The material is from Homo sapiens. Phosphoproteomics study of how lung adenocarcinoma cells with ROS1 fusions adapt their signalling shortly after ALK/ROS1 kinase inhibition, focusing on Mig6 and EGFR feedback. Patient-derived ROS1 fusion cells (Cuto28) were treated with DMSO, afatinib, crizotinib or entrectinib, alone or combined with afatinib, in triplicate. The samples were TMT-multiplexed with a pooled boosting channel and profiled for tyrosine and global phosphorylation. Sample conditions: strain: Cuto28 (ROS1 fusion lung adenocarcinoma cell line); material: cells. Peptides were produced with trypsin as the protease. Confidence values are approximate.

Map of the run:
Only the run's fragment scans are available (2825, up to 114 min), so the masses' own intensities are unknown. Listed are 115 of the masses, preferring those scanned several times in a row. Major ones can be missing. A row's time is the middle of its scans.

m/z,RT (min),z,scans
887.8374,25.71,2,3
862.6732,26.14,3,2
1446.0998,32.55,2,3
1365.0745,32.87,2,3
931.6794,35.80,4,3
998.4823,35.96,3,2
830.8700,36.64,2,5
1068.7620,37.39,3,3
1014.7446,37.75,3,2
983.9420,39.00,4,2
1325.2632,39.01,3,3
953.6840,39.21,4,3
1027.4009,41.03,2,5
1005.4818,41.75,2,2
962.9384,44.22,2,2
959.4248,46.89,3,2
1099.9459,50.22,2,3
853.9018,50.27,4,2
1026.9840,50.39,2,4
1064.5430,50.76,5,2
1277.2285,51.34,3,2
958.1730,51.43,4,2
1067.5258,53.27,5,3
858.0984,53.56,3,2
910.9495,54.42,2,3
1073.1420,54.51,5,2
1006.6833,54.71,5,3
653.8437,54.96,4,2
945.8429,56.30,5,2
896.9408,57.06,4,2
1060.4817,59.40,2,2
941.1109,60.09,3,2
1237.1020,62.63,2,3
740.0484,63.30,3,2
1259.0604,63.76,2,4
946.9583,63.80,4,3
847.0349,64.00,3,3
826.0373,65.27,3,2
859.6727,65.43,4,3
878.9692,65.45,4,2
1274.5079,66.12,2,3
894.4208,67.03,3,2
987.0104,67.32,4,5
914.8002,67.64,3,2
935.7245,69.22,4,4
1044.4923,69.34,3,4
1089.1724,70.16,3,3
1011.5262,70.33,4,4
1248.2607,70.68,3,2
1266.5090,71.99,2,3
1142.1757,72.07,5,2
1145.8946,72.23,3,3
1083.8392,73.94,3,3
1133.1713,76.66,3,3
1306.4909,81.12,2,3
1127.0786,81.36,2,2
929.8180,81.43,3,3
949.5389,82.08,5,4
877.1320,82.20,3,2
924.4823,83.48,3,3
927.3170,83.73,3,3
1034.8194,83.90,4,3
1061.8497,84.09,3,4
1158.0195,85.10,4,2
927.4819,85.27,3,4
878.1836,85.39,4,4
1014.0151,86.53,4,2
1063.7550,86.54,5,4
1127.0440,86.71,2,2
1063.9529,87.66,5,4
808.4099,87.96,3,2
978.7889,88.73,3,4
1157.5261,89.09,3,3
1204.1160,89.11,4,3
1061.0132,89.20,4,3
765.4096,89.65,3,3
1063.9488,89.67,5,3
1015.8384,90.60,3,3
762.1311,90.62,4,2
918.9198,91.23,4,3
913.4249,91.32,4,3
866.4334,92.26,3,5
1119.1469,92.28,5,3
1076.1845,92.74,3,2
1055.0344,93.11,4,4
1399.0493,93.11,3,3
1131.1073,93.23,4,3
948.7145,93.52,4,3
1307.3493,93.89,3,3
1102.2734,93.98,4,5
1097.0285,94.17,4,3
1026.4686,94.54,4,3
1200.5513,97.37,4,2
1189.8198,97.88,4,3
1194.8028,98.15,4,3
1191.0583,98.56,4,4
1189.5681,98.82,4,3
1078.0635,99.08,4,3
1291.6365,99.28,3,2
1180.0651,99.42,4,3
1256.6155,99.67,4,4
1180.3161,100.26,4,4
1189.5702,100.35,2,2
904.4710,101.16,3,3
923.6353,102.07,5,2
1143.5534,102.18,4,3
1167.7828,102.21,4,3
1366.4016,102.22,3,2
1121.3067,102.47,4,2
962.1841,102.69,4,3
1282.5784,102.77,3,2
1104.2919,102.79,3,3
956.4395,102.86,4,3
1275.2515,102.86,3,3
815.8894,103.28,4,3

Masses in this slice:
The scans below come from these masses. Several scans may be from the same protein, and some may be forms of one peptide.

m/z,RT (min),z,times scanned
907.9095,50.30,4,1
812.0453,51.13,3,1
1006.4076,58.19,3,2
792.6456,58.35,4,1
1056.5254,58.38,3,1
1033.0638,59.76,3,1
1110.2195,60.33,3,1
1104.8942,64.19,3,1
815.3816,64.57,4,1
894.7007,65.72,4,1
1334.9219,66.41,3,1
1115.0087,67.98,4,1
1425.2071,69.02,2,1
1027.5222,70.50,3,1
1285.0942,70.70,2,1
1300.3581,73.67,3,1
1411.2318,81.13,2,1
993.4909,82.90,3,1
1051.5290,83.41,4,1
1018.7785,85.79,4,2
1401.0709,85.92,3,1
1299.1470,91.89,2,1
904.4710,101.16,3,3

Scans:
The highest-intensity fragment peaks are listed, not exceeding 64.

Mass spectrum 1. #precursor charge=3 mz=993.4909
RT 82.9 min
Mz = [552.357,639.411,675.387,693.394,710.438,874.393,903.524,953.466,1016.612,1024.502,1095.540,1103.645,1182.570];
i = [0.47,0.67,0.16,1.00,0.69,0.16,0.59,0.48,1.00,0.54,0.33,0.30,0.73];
Fragment annotation: 710.438 -> y4, 953.466 -> y5, 1024.502 -> y6, 1095.540 -> y7, 1182.570 -> y8, 693.394 -> b4, 903.524 -> b6, 1016.612 -> b7, 1103.645 -> b8, 675.387 -> b4-H2O
Putative IDs:
  [TMTpro]-VASMPLISSTC[Carbamidomethyl]DMVSAAY[Phospho]ASTK[TMTpro]: 99%

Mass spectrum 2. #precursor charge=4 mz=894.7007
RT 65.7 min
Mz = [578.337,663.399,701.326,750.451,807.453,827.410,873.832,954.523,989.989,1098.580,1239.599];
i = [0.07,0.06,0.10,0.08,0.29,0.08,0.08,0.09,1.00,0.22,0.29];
Fragment annotation: 701.326 -> y13++, 989.989 -> y18++, 1239.599 -> y23++, 663.399 -> b4, 807.453 -> b6, 954.523 -> b7, 1098.580 -> b9, 578.337 -> PRPLN internal
Putative IDs:
  [TMTpro]-TSLGSGFGSPSVTDPRPLNPSAY[Phospho]SSTTLPAAR: 50%

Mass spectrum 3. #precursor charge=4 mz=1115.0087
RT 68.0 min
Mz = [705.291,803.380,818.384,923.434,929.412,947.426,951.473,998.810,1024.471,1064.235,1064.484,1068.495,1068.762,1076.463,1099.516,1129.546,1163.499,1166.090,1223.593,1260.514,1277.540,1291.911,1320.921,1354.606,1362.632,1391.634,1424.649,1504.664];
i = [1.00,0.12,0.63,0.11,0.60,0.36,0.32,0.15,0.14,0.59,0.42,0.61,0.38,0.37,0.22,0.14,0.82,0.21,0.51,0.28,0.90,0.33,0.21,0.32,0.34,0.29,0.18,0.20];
Fragment annotation: 705.291 -> y5, 818.384 -> y6, 947.426 -> y7, 1076.463 -> y8, 1163.499 -> y9, 1277.540 -> y10, 1504.664 -> y12, 951.473 -> b16++, 929.412 -> y7-H2O, 1260.514 -> y10-NH3
Putative IDs:
  [TMTpro]-TSPLTSPTNC[Carbamidomethyl]SHGGLSPSMLDYDTENLNSEEIY[Phospho]SSLR: 60%

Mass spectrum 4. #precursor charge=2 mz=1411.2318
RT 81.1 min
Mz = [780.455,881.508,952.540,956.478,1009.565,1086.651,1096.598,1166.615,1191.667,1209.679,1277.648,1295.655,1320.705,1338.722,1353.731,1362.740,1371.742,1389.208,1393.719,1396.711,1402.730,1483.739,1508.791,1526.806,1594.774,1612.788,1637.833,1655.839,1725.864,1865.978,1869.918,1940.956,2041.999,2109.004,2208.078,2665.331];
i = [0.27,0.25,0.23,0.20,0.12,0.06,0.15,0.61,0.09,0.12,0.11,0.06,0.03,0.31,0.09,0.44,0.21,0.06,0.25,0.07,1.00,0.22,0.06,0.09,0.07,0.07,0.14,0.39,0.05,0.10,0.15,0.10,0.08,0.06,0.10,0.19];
Fragment annotation: 956.478 -> y4, 1166.615 -> y6, 1295.655 -> y7, 1396.711 -> y8, 1483.739 -> y9, 1612.788 -> y10, 1725.864 -> y11, 1869.918 -> y13, 1940.956 -> y14, 2041.999 -> y15, 780.455 -> b4, 881.508 -> b5, 952.540 -> b6, 1009.565 -> b7, 1096.598 -> b8, 1209.679 -> b9, 1338.722 -> b10, 1526.806 -> b12, 1655.839 -> b13, 1865.978 -> b15, 2109.004 -> b16, 2208.078 -> b17, 1277.648 -> y7-H2O, 1594.774 -> y10-H2O, 1191.667 -> b9-H2O, 1320.705 -> b10-H2O, 1508.791 -> b12-H2O, 1637.833 -> b13-H2O, 1402.730 -> precursor-NH3++
Putative IDs:
  [TMTpro]-TFNLTAGSLESTEPIY[Phospho]VYK[TMTpro]: 95%
  [TMTpro]-TFNLTAGSLESTEPIYVY[Phospho]K[TMTpro]: 5%
Localization is not certain.

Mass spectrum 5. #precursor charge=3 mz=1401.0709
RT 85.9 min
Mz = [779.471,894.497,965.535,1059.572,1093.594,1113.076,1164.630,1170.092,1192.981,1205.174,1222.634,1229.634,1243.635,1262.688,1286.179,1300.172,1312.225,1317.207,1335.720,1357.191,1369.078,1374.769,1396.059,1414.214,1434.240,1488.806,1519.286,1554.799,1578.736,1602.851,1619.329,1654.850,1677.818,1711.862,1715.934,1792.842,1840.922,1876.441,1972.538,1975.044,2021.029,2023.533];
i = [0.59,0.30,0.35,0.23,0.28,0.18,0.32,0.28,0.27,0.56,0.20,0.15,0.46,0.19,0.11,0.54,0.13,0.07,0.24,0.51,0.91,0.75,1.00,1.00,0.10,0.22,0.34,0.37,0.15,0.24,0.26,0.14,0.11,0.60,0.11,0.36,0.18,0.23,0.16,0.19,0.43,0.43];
Fragment annotation: 779.471 -> y4, 894.497 -> y5, 965.535 -> y6, 1093.594 -> y7, 1164.630 -> y8, 1374.769 -> y10, 1488.806 -> y11, 1602.851 -> y12, 1715.934 -> y13, 1205.174 -> y16++, 1262.688 -> y17++, 1312.225 -> y18++, 1059.572 -> b7, 1222.634 -> b8, 1335.720 -> b9, 1578.736 -> b10, 1677.818 -> b11, 1792.842 -> b12, 1113.076 -> b13++, 1170.092 -> b14++, 1243.635 -> b15++, 1300.172 -> b16++, 1357.191 -> b17++, 1414.214 -> b18++, 1519.286 -> b20++, 1554.799 -> b21++, 1711.862 -> b24++
Putative IDs:
  [Acetyl]-AQQAADK[TMTpro]YLY[Phospho]VDK[TMTpro]NFINNPLAQADWAAK[TMTpro]: 95%

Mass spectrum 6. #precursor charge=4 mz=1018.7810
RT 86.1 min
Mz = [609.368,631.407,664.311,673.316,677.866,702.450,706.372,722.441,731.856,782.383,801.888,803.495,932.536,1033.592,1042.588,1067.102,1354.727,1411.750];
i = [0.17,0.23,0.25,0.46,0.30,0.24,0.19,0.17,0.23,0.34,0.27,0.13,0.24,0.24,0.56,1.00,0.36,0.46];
Fragment annotation: 1042.588 -> y9, 1354.727 -> y12, 677.866 -> y12++, 1411.750 -> y13, 706.372 -> y13++, 1067.102 -> y20++, 631.407 -> b3, 702.450 -> b4, 803.495 -> b5, 932.536 -> b6, 1033.592 -> b7
Putative IDs:
  [TMTpro]-NVIATETSY[Phospho]VTGSTMPPTTVILGPSQPQSLIVTER: 80%
  [TMTpro]-NVIATETS[Phospho]YVTGSTMPPTTVILGPSQPQSLIVTER: 5%
Localization is not certain.

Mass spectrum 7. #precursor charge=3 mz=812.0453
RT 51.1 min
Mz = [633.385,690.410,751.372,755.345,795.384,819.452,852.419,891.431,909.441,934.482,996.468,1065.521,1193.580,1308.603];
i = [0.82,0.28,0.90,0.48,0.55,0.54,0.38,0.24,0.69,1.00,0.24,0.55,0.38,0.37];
Fragment annotation: 751.372 -> y3, 852.419 -> y4, 909.441 -> y5, 996.468 -> y6, 633.385 -> b4, 690.410 -> b5, 819.452 -> b6, 934.482 -> b7, 891.431 -> y5-H2O
Putative IDs:
  [TMTpro]-TGVAGEDM[Oxidation]QDNSGTY[Phospho]GK[TMTpro]: 99%

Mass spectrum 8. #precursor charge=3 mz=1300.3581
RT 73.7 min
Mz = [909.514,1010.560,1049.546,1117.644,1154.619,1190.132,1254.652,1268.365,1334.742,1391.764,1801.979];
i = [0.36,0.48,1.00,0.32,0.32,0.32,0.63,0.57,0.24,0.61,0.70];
Fragment annotation: 909.514 -> y9, 1010.560 -> y10, 1334.742 -> y13, 1391.764 -> y14, 1801.979 -> y18, 1117.644 -> y19++, 1049.546 -> b14++, 1154.619 -> b16++, 1190.132 -> b17++, 1254.652 -> b18++
Putative IDs:
  [TMTpro]-GVNIGGAGSY[Phospho]IYEK[TMTpro]PLAEGPQVTGPIEVPAAR: 70%
  [TMTpro]-GVNIGGAGSYIY[Phospho]EK[TMTpro]PLAEGPQVTGPIEVPAAR: 15%
Localization is not certain.

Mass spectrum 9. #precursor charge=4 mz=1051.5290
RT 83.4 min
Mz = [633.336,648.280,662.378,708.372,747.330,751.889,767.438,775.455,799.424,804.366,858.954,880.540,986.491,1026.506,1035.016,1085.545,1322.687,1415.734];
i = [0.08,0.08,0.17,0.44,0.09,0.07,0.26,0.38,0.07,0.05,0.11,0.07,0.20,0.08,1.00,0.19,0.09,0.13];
Fragment annotation: 767.438 -> y4, 633.336 -> y8++, 1322.687 -> y9, 986.491 -> y14++, 1035.016 -> y15++, 1085.545 -> y16++, 662.378 -> b3, 775.455 -> b4, 1415.734 -> b10, 1026.506 -> y15-NH3++, 648.280 -> PPPLY[Phospho] internal
Putative IDs:
  [TMTpro]-ELDLPSQDNVSLTSTETPPPLY[Phospho]VGPC[Carbamidomethyl]QLGMQK[TMTpro]: 90%

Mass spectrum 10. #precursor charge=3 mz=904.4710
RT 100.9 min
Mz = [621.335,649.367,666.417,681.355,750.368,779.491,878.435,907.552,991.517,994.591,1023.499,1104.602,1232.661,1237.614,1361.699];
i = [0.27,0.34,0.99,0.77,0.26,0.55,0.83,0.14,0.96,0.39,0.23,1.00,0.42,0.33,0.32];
Fragment annotation: 666.417 -> y3, 779.491 -> y4, 907.552 -> y5, 994.591 -> y6, 1237.614 -> y7, 621.335 -> b3, 878.435 -> b5, 991.517 -> b6, 1104.602 -> b7, 1232.661 -> b8, 1361.699 -> b9
Putative IDs:
  [TMTpro]-NMAEQIIQEIY[Phospho]SQIQSK[TMTpro]: 99%

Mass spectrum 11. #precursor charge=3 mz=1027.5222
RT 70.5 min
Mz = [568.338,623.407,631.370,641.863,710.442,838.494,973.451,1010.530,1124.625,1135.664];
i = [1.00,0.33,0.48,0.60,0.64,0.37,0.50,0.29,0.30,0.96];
Fragment annotation: 623.407 -> y3, 710.442 -> y4, 838.494 -> y5, 1135.664 -> y8, 568.338 -> y8++, 641.863 -> y9++, 631.370 -> b3, 1124.625 -> b8
Putative IDs:
  [TMTpro]-TPQGPPEIY[Phospho]SDTQFPSLQSTAK[TMTpro]: 80%

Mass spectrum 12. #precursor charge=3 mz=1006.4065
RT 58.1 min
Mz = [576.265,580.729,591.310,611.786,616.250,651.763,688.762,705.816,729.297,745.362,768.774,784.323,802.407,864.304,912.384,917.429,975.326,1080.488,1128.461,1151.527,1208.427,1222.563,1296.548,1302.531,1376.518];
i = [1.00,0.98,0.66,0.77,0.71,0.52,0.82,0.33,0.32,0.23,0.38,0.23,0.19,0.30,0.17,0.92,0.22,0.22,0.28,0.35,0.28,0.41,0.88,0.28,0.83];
Fragment annotation: 864.304 -> y6, 1208.427 -> y9, 1376.518 -> y11, 688.762 -> y11++, 768.774 -> y12++, 591.310 -> b4, 802.407 -> b7, 917.429 -> b8, 1080.488 -> b9, 1151.527 -> b10, 1222.563 -> b11, 975.326 -> y7-NH3
Putative IDs:
  [TMTpro]-DGGGPGGDYAAMGAC[Carbamidomethyl]PASEQGY[Phospho]EEMR: 90%

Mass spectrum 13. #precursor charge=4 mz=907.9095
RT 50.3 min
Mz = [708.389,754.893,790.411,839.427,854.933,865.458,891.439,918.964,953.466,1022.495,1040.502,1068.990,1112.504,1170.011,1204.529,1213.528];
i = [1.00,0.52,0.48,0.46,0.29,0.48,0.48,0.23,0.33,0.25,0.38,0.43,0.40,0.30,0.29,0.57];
Fragment annotation: 754.893 -> y11++, 790.411 -> y12++, 854.933 -> y13++, 918.964 -> y14++, 1068.990 -> y16++, 1112.504 -> y17++, 1170.011 -> y18++, 1213.528 -> y19++, 708.389 -> b4, 839.427 -> b5, 953.466 -> b6, 1040.502 -> b7, 1204.529 -> y19-H2O++, 1022.495 -> b7-H2O
Putative IDs:
  [TMTpro]-SSTQMNSYSDSGY[Phospho]QEAGSFHNSQNVSK[TMTpro]: 80%

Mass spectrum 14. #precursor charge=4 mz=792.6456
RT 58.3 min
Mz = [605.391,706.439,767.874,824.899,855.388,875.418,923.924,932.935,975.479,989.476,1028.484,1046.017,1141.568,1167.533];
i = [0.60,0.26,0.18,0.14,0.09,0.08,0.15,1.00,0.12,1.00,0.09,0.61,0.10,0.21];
Fragment annotation: 605.391 -> y3, 706.439 -> y4, 1028.484 -> b6, 1141.568 -> b7, 767.874 -> b10++, 824.899 -> b11++, 875.418 -> b12++, 932.935 -> b13++, 989.476 -> b14++, 1046.017 -> b15++, 1167.533 -> b16++, 923.924 -> b13-H2O++
Putative IDs:
  [TMTpro]-NTDYTELHQQNTDLIY[Phospho]QTGPK[TMTpro]: 99%

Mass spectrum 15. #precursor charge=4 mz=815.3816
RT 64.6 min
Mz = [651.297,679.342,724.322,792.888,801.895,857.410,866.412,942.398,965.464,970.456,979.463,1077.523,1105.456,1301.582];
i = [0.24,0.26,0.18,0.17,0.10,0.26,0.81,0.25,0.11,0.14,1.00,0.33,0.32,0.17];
Fragment annotation: 724.322 -> y6, 942.398 -> y8, 1105.456 -> y9, 1301.582 -> y11, 651.297 -> y11++, 679.342 -> b9++, 801.895 -> b12++, 866.412 -> b13++, 979.463 -> b15++, 1077.523 -> b17++, 792.888 -> b12-H2O++, 857.410 -> b13-H2O++, 970.456 -> b15-H2O++
Putative IDs:
  [TMTpro]-AELSY[Phospho]RGPVSGTEPEPVYSMEAADYR: 90%

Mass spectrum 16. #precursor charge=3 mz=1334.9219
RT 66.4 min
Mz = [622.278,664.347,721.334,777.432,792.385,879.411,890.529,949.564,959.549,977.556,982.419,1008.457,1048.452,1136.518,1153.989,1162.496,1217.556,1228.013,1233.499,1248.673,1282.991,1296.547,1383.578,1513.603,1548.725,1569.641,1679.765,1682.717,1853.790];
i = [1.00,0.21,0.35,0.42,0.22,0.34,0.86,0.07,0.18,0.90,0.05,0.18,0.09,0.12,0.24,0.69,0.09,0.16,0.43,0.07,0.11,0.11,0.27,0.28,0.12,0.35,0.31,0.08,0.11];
Fragment annotation: 622.278 -> y6, 792.385 -> y8, 879.411 -> y9, 1008.457 -> y10, 1136.518 -> y11, 1296.547 -> y12, 1383.578 -> y13, 1569.641 -> y15, 1682.717 -> y16, 1853.790 -> y18, 1048.452 -> y20++, 1162.496 -> y22++, 1228.013 -> y23++, 1513.603 -> y28++, 890.529 -> b6, 977.556 -> b7, 1248.673 -> b10, 1548.725 -> b12, 1679.765 -> b13, 982.419 -> y19-H2O++, 1153.989 -> y22-NH3++, 959.549 -> b7-H2O, 949.564 -> a7
Putative IDs:
  [TMTpro]-GSQSLLSPSSGY[Phospho]MPMNQGNLGESC[Carbamidomethyl]QESAVSGSSER: 60%
  [TMTpro]-GSQSLLSPSS[Phospho]GYMPMNQGNLGESC[Carbamidomethyl]QESAVSGSSER: 20%
  [TMTpro]-GSQSLLSPS[Phospho]SGYMPMNQGNLGESC[Carbamidomethyl]QESAVSGSSER: 15%
Localization is not certain.

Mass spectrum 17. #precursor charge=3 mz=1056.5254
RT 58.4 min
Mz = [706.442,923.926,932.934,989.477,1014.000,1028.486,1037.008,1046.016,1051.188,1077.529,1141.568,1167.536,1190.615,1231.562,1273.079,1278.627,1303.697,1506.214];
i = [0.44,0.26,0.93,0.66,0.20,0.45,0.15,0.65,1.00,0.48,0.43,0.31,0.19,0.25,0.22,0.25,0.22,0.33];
The same neutral mass as scan 14, in a different charge state and at about the same time. The peaks in common include scan 14's b6, b7, b13++, b14++, b15++, b16++ and y4.
Fragment annotation: 706.442 -> y4, 1077.529 -> y6, 1190.615 -> y7, 1303.697 -> y8, 1014.000 -> y14++, 1028.486 -> b6, 1141.568 -> b7, 1278.627 -> b8, 932.934 -> b13++, 989.477 -> b14++, 1046.016 -> b15++, 1167.536 -> b16++, 1231.562 -> b17++, 923.926 -> b13-H2O++, 1037.008 -> b15-H2O++, 1273.079 -> b18-H2O++
Putative IDs:
  [TMTpro]-NTDYTELHQQNTDLIY[Phospho]QTGPK[TMTpro]: 90%

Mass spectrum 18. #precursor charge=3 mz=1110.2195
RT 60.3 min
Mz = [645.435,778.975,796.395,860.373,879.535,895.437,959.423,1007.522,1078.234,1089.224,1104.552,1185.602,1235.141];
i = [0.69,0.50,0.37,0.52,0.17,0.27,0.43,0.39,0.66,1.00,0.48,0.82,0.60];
Fragment annotation: 860.373 -> y6, 879.535 -> b5, 1007.522 -> b17++, 1185.602 -> b20++, 1235.141 -> b21++, 895.437 -> y7-CH4SO, 1104.552 -> precursor-NH3+++
Putative IDs:
  [TMTpro]-VIQPHGGGSNPLEGTQHLQDVPY[Phospho]VM[Oxidation]VR: 60%

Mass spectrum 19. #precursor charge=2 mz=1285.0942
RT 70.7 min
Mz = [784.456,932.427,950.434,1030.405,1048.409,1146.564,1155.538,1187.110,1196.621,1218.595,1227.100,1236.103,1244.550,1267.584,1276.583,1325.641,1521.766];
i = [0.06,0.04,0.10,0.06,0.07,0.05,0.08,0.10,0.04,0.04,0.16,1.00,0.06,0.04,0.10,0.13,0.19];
Fragment annotation: 784.456 -> y4, 1155.538 -> y6, 1325.641 -> y8, 1521.766 -> y10, 1048.409 -> b7, 1244.550 -> b9, 950.434 -> b7-H3PO4, 1030.405 -> b7-H2O, 1146.564 -> b9-H3PO4, 1236.103 -> precursor-H3PO4++, 1276.583 -> precursor-NH3++
Putative IDs:
  [TMTpro]-SDSAS[Phospho]SEPVGIY[Phospho]QGFEK[TMTpro]: 30%
  [TMTpro]-SDS[Phospho]ASSEPVGIY[Phospho]QGFEK[TMTpro]: 25%
  [TMTpro]-S[Phospho]DSASSEPVGIY[Phospho]QGFEK[TMTpro]: 20%
  [TMTpro]-SDSASS[Phospho]EPVGIY[Phospho]QGFEK[TMTpro]: 10%
Localization is not certain.

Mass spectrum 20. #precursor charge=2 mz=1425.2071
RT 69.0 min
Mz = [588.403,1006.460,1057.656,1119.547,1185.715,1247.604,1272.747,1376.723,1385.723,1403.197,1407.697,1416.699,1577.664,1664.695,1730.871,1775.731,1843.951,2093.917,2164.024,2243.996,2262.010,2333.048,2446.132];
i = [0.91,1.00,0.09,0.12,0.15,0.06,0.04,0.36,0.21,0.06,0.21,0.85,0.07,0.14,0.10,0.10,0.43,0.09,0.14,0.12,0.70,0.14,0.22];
Fragment annotation: 1006.460 -> y9, 1119.547 -> y10, 1247.604 -> y11, 1577.664 -> y13, 1664.695 -> y14, 2093.917 -> y18, 2262.010 -> y20, 2333.048 -> y21, 2446.132 -> y22, 588.403 -> b3, 1057.656 -> b8, 1185.715 -> b9, 1272.747 -> b10, 1730.871 -> b13, 1843.951 -> b14, 1775.731 -> y15-NH3, 2243.996 -> y20-H2O, 1416.699 -> precursor-NH3++
Putative IDs:
  [TMTpro]-VLAPASTLQSSY[Phospho]QIPTENSMTAR: 90%

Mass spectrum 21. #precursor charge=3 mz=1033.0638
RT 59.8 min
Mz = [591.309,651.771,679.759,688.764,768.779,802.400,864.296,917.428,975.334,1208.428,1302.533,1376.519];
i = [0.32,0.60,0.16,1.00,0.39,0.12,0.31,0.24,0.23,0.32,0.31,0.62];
Against scan 12, the neutral mass is about 79.97 Da heavier. Shared peaks include scan 12's b4, b7, b8, y6, y9, y11, y11++ and y12++. Shifted by that mass: that scan's b11 to 1302.533.
Fragment annotation: 864.296 -> y6, 1208.428 -> y9, 1376.519 -> y11, 688.764 -> y11++, 768.779 -> y12++, 591.309 -> b4, 802.400 -> b7, 917.428 -> b8, 1302.533 -> b11, 975.334 -> y7-NH3, 679.759 -> y11-H2O++
Putative IDs:
  [TMTpro]-DGGGPGGDY[Phospho]AAMGAC[Carbamidomethyl]PASEQGY[Phospho]EEMR: 90%

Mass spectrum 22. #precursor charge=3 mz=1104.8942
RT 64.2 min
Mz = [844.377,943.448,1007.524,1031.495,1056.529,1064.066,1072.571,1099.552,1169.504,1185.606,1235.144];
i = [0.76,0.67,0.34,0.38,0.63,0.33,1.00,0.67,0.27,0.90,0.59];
Fragment annotation: 844.377 -> y6, 943.448 -> y7, 1031.495 -> y17++, 1007.524 -> b17++, 1064.066 -> b18++, 1185.606 -> b20++, 1235.144 -> b21++, 1169.504 -> y9-NH3
Putative IDs:
  [TMTpro]-VIQPHGGGSNPLEGTQHLQDVPY[Phospho]VMVR: 60%

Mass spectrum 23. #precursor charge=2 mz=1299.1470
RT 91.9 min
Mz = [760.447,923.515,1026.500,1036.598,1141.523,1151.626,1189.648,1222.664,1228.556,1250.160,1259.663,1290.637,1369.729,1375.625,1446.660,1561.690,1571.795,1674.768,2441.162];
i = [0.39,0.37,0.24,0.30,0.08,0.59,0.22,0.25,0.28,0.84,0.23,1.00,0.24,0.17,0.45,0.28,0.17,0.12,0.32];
Fragment annotation: 1026.500 -> y5, 1141.523 -> y6, 1228.556 -> y7, 1375.625 -> y8, 1446.660 -> y9, 1561.690 -> y10, 1674.768 -> y11, 760.447 -> b4, 923.515 -> b5, 1036.598 -> b6, 1151.626 -> b7, 1222.664 -> b8, 1369.729 -> b9, 1571.795 -> b11, 1250.160 -> precursor-H3PO4++, 1290.637 -> precursor-NH3++
Putative IDs:
  [TMTpro]-VVQEYIDAFSDY[Phospho]ANFK[TMTpro]: 99%

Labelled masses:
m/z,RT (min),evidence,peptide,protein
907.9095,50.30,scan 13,[TMTpro]-SSTQMNSYSDSGY[Phospho]QEAGSFHNSQNVSK[TMTpro] (uncertain),"PKP4 (or a close relative), if the peptide is right"
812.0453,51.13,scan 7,[TMTpro]-TGVAGEDM[Oxidation]QDNSGTY[Phospho]GK[TMTpro],PRKCD
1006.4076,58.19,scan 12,[TMTpro]-DGGGPGGDYAAMGAC[Carbamidomethyl]PASEQGY[Phospho]EEMR,ERBB3
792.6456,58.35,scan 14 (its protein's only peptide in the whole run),[TMTpro]-NTDYTELHQQNTDLIY[Phospho]QTGPK[TMTpro],GOLGA5 (rests on one peptide)
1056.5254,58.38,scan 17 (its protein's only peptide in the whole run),[TMTpro]-NTDYTELHQQNTDLIY[Phospho]QTGPK[TMTpro],GOLGA5 (rests on one peptide)
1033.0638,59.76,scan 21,[TMTpro]-DGGGPGGDY[Phospho]AAMGAC[Carbamidomethyl]PASEQGY[Phospho]EEMR,ERBB3
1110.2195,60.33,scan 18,[TMTpro]-VIQPHGGGSNPLEGTQHLQDVPY[Phospho]VM[Oxidation]VR (uncertain),"DSG2, if the peptide is right"
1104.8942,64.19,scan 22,[TMTpro]-VIQPHGGGSNPLEGTQHLQDVPY[Phospho]VMVR (uncertain),"DSG2, if the peptide is right"
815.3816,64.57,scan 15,[TMTpro]-AELSY[Phospho]RGPVSGTEPEPVYSMEAADYR,CTTN
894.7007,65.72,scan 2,[TMTpro]-TSLGSGFGSPSVTDPRPLNPSAY[Phospho]SSTTLPAAR (uncertain),"PKP4 (or a close relative), if the peptide is right"
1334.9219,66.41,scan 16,[TMTpro]-GSQSLLSPSSGY[Phospho]MPMNQGNLGESC[Carbamidomethyl]QESAVSGSSER (site uncertain),ERBB3
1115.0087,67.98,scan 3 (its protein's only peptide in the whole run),[TMTpro]-TSPLTSPTNC[Carbamidomethyl]SHGGLSPSMLDYDTENLNSEEIY[Phospho]SSLR (uncertain),"CLASP1 (or a close relative), if the peptide is right (rests on one peptide)"
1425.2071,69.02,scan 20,[TMTpro]-VLAPASTLQSSY[Phospho]QIPTENSMTAR,DSG2
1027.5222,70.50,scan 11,[TMTpro]-TPQGPPEIY[Phospho]SDTQFPSLQSTAK[TMTpro] (uncertain),"CDV3, if the peptide is right"
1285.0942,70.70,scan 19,[TMTpro]-SDSAS[Phospho]SEPVGIY[Phospho]QGFEK[TMTpro] (site uncertain),PRKCD
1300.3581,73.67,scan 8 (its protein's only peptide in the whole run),[TMTpro]-GVNIGGAGSY[Phospho]IYEK[TMTpro]PLAEGPQVTGPIEVPAAR (site uncertain),CRIP2 (rests on one peptide)
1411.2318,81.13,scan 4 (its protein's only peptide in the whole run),[TMTpro]-TFNLTAGSLESTEPIY[Phospho]VYK[TMTpro] (site uncertain),PDXDC1 (rests on one peptide)
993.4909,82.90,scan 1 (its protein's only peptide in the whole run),[TMTpro]-VASMPLISSTC[Carbamidomethyl]DMVSAAY[Phospho]ASTK[TMTpro],PLIN3 (rests on one peptide)
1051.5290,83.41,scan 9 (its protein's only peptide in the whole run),[TMTpro]-ELDLPSQDNVSLTSTETPPPLY[Phospho]VGPC[Carbamidomethyl]QLGMQK[TMTpro],RHBDF1 (rests on one peptide)
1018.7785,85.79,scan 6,[TMTpro]-NVIATETSY[Phospho]VTGSTMPPTTVILGPSQPQSLIVTER (site uncertain),DSG2
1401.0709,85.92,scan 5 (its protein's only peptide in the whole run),[Acetyl]-AQQAADK[TMTpro]YLY[Phospho]VDK[TMTpro]NFINNPLAQADWAAK[TMTpro],MYH9 (rests on one peptide)
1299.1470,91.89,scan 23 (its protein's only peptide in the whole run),[TMTpro]-VVQEYIDAFSDY[Phospho]ANFK[TMTpro],PTPRA (rests on one peptide)
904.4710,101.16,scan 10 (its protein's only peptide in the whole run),[TMTpro]-NMAEQIIQEIY[Phospho]SQIQSK[TMTpro],TKT (rests on one peptide)

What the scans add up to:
- Scans 6 and 20: 2 peptides of Desmoglein-2 (DSG2, Q14126). These scans cover residues 932-966 and 1050-1072 of its 1118 residues. Scans 18 and 22 may belong here too.
- Scans 7 and 19: 2 peptides of Protein kinase C delta type (PRKCD, Q05655). These scans cover residues 302-318 and 320-336 of its 676 residues.
- Scans 12, 16 and 21: 2 peptides of Receptor tyrosine-protein kinase erbB-3 (ERBB3, P21860). These scans cover residues 1043-1077 and 1268-1293 of its 1342 residues.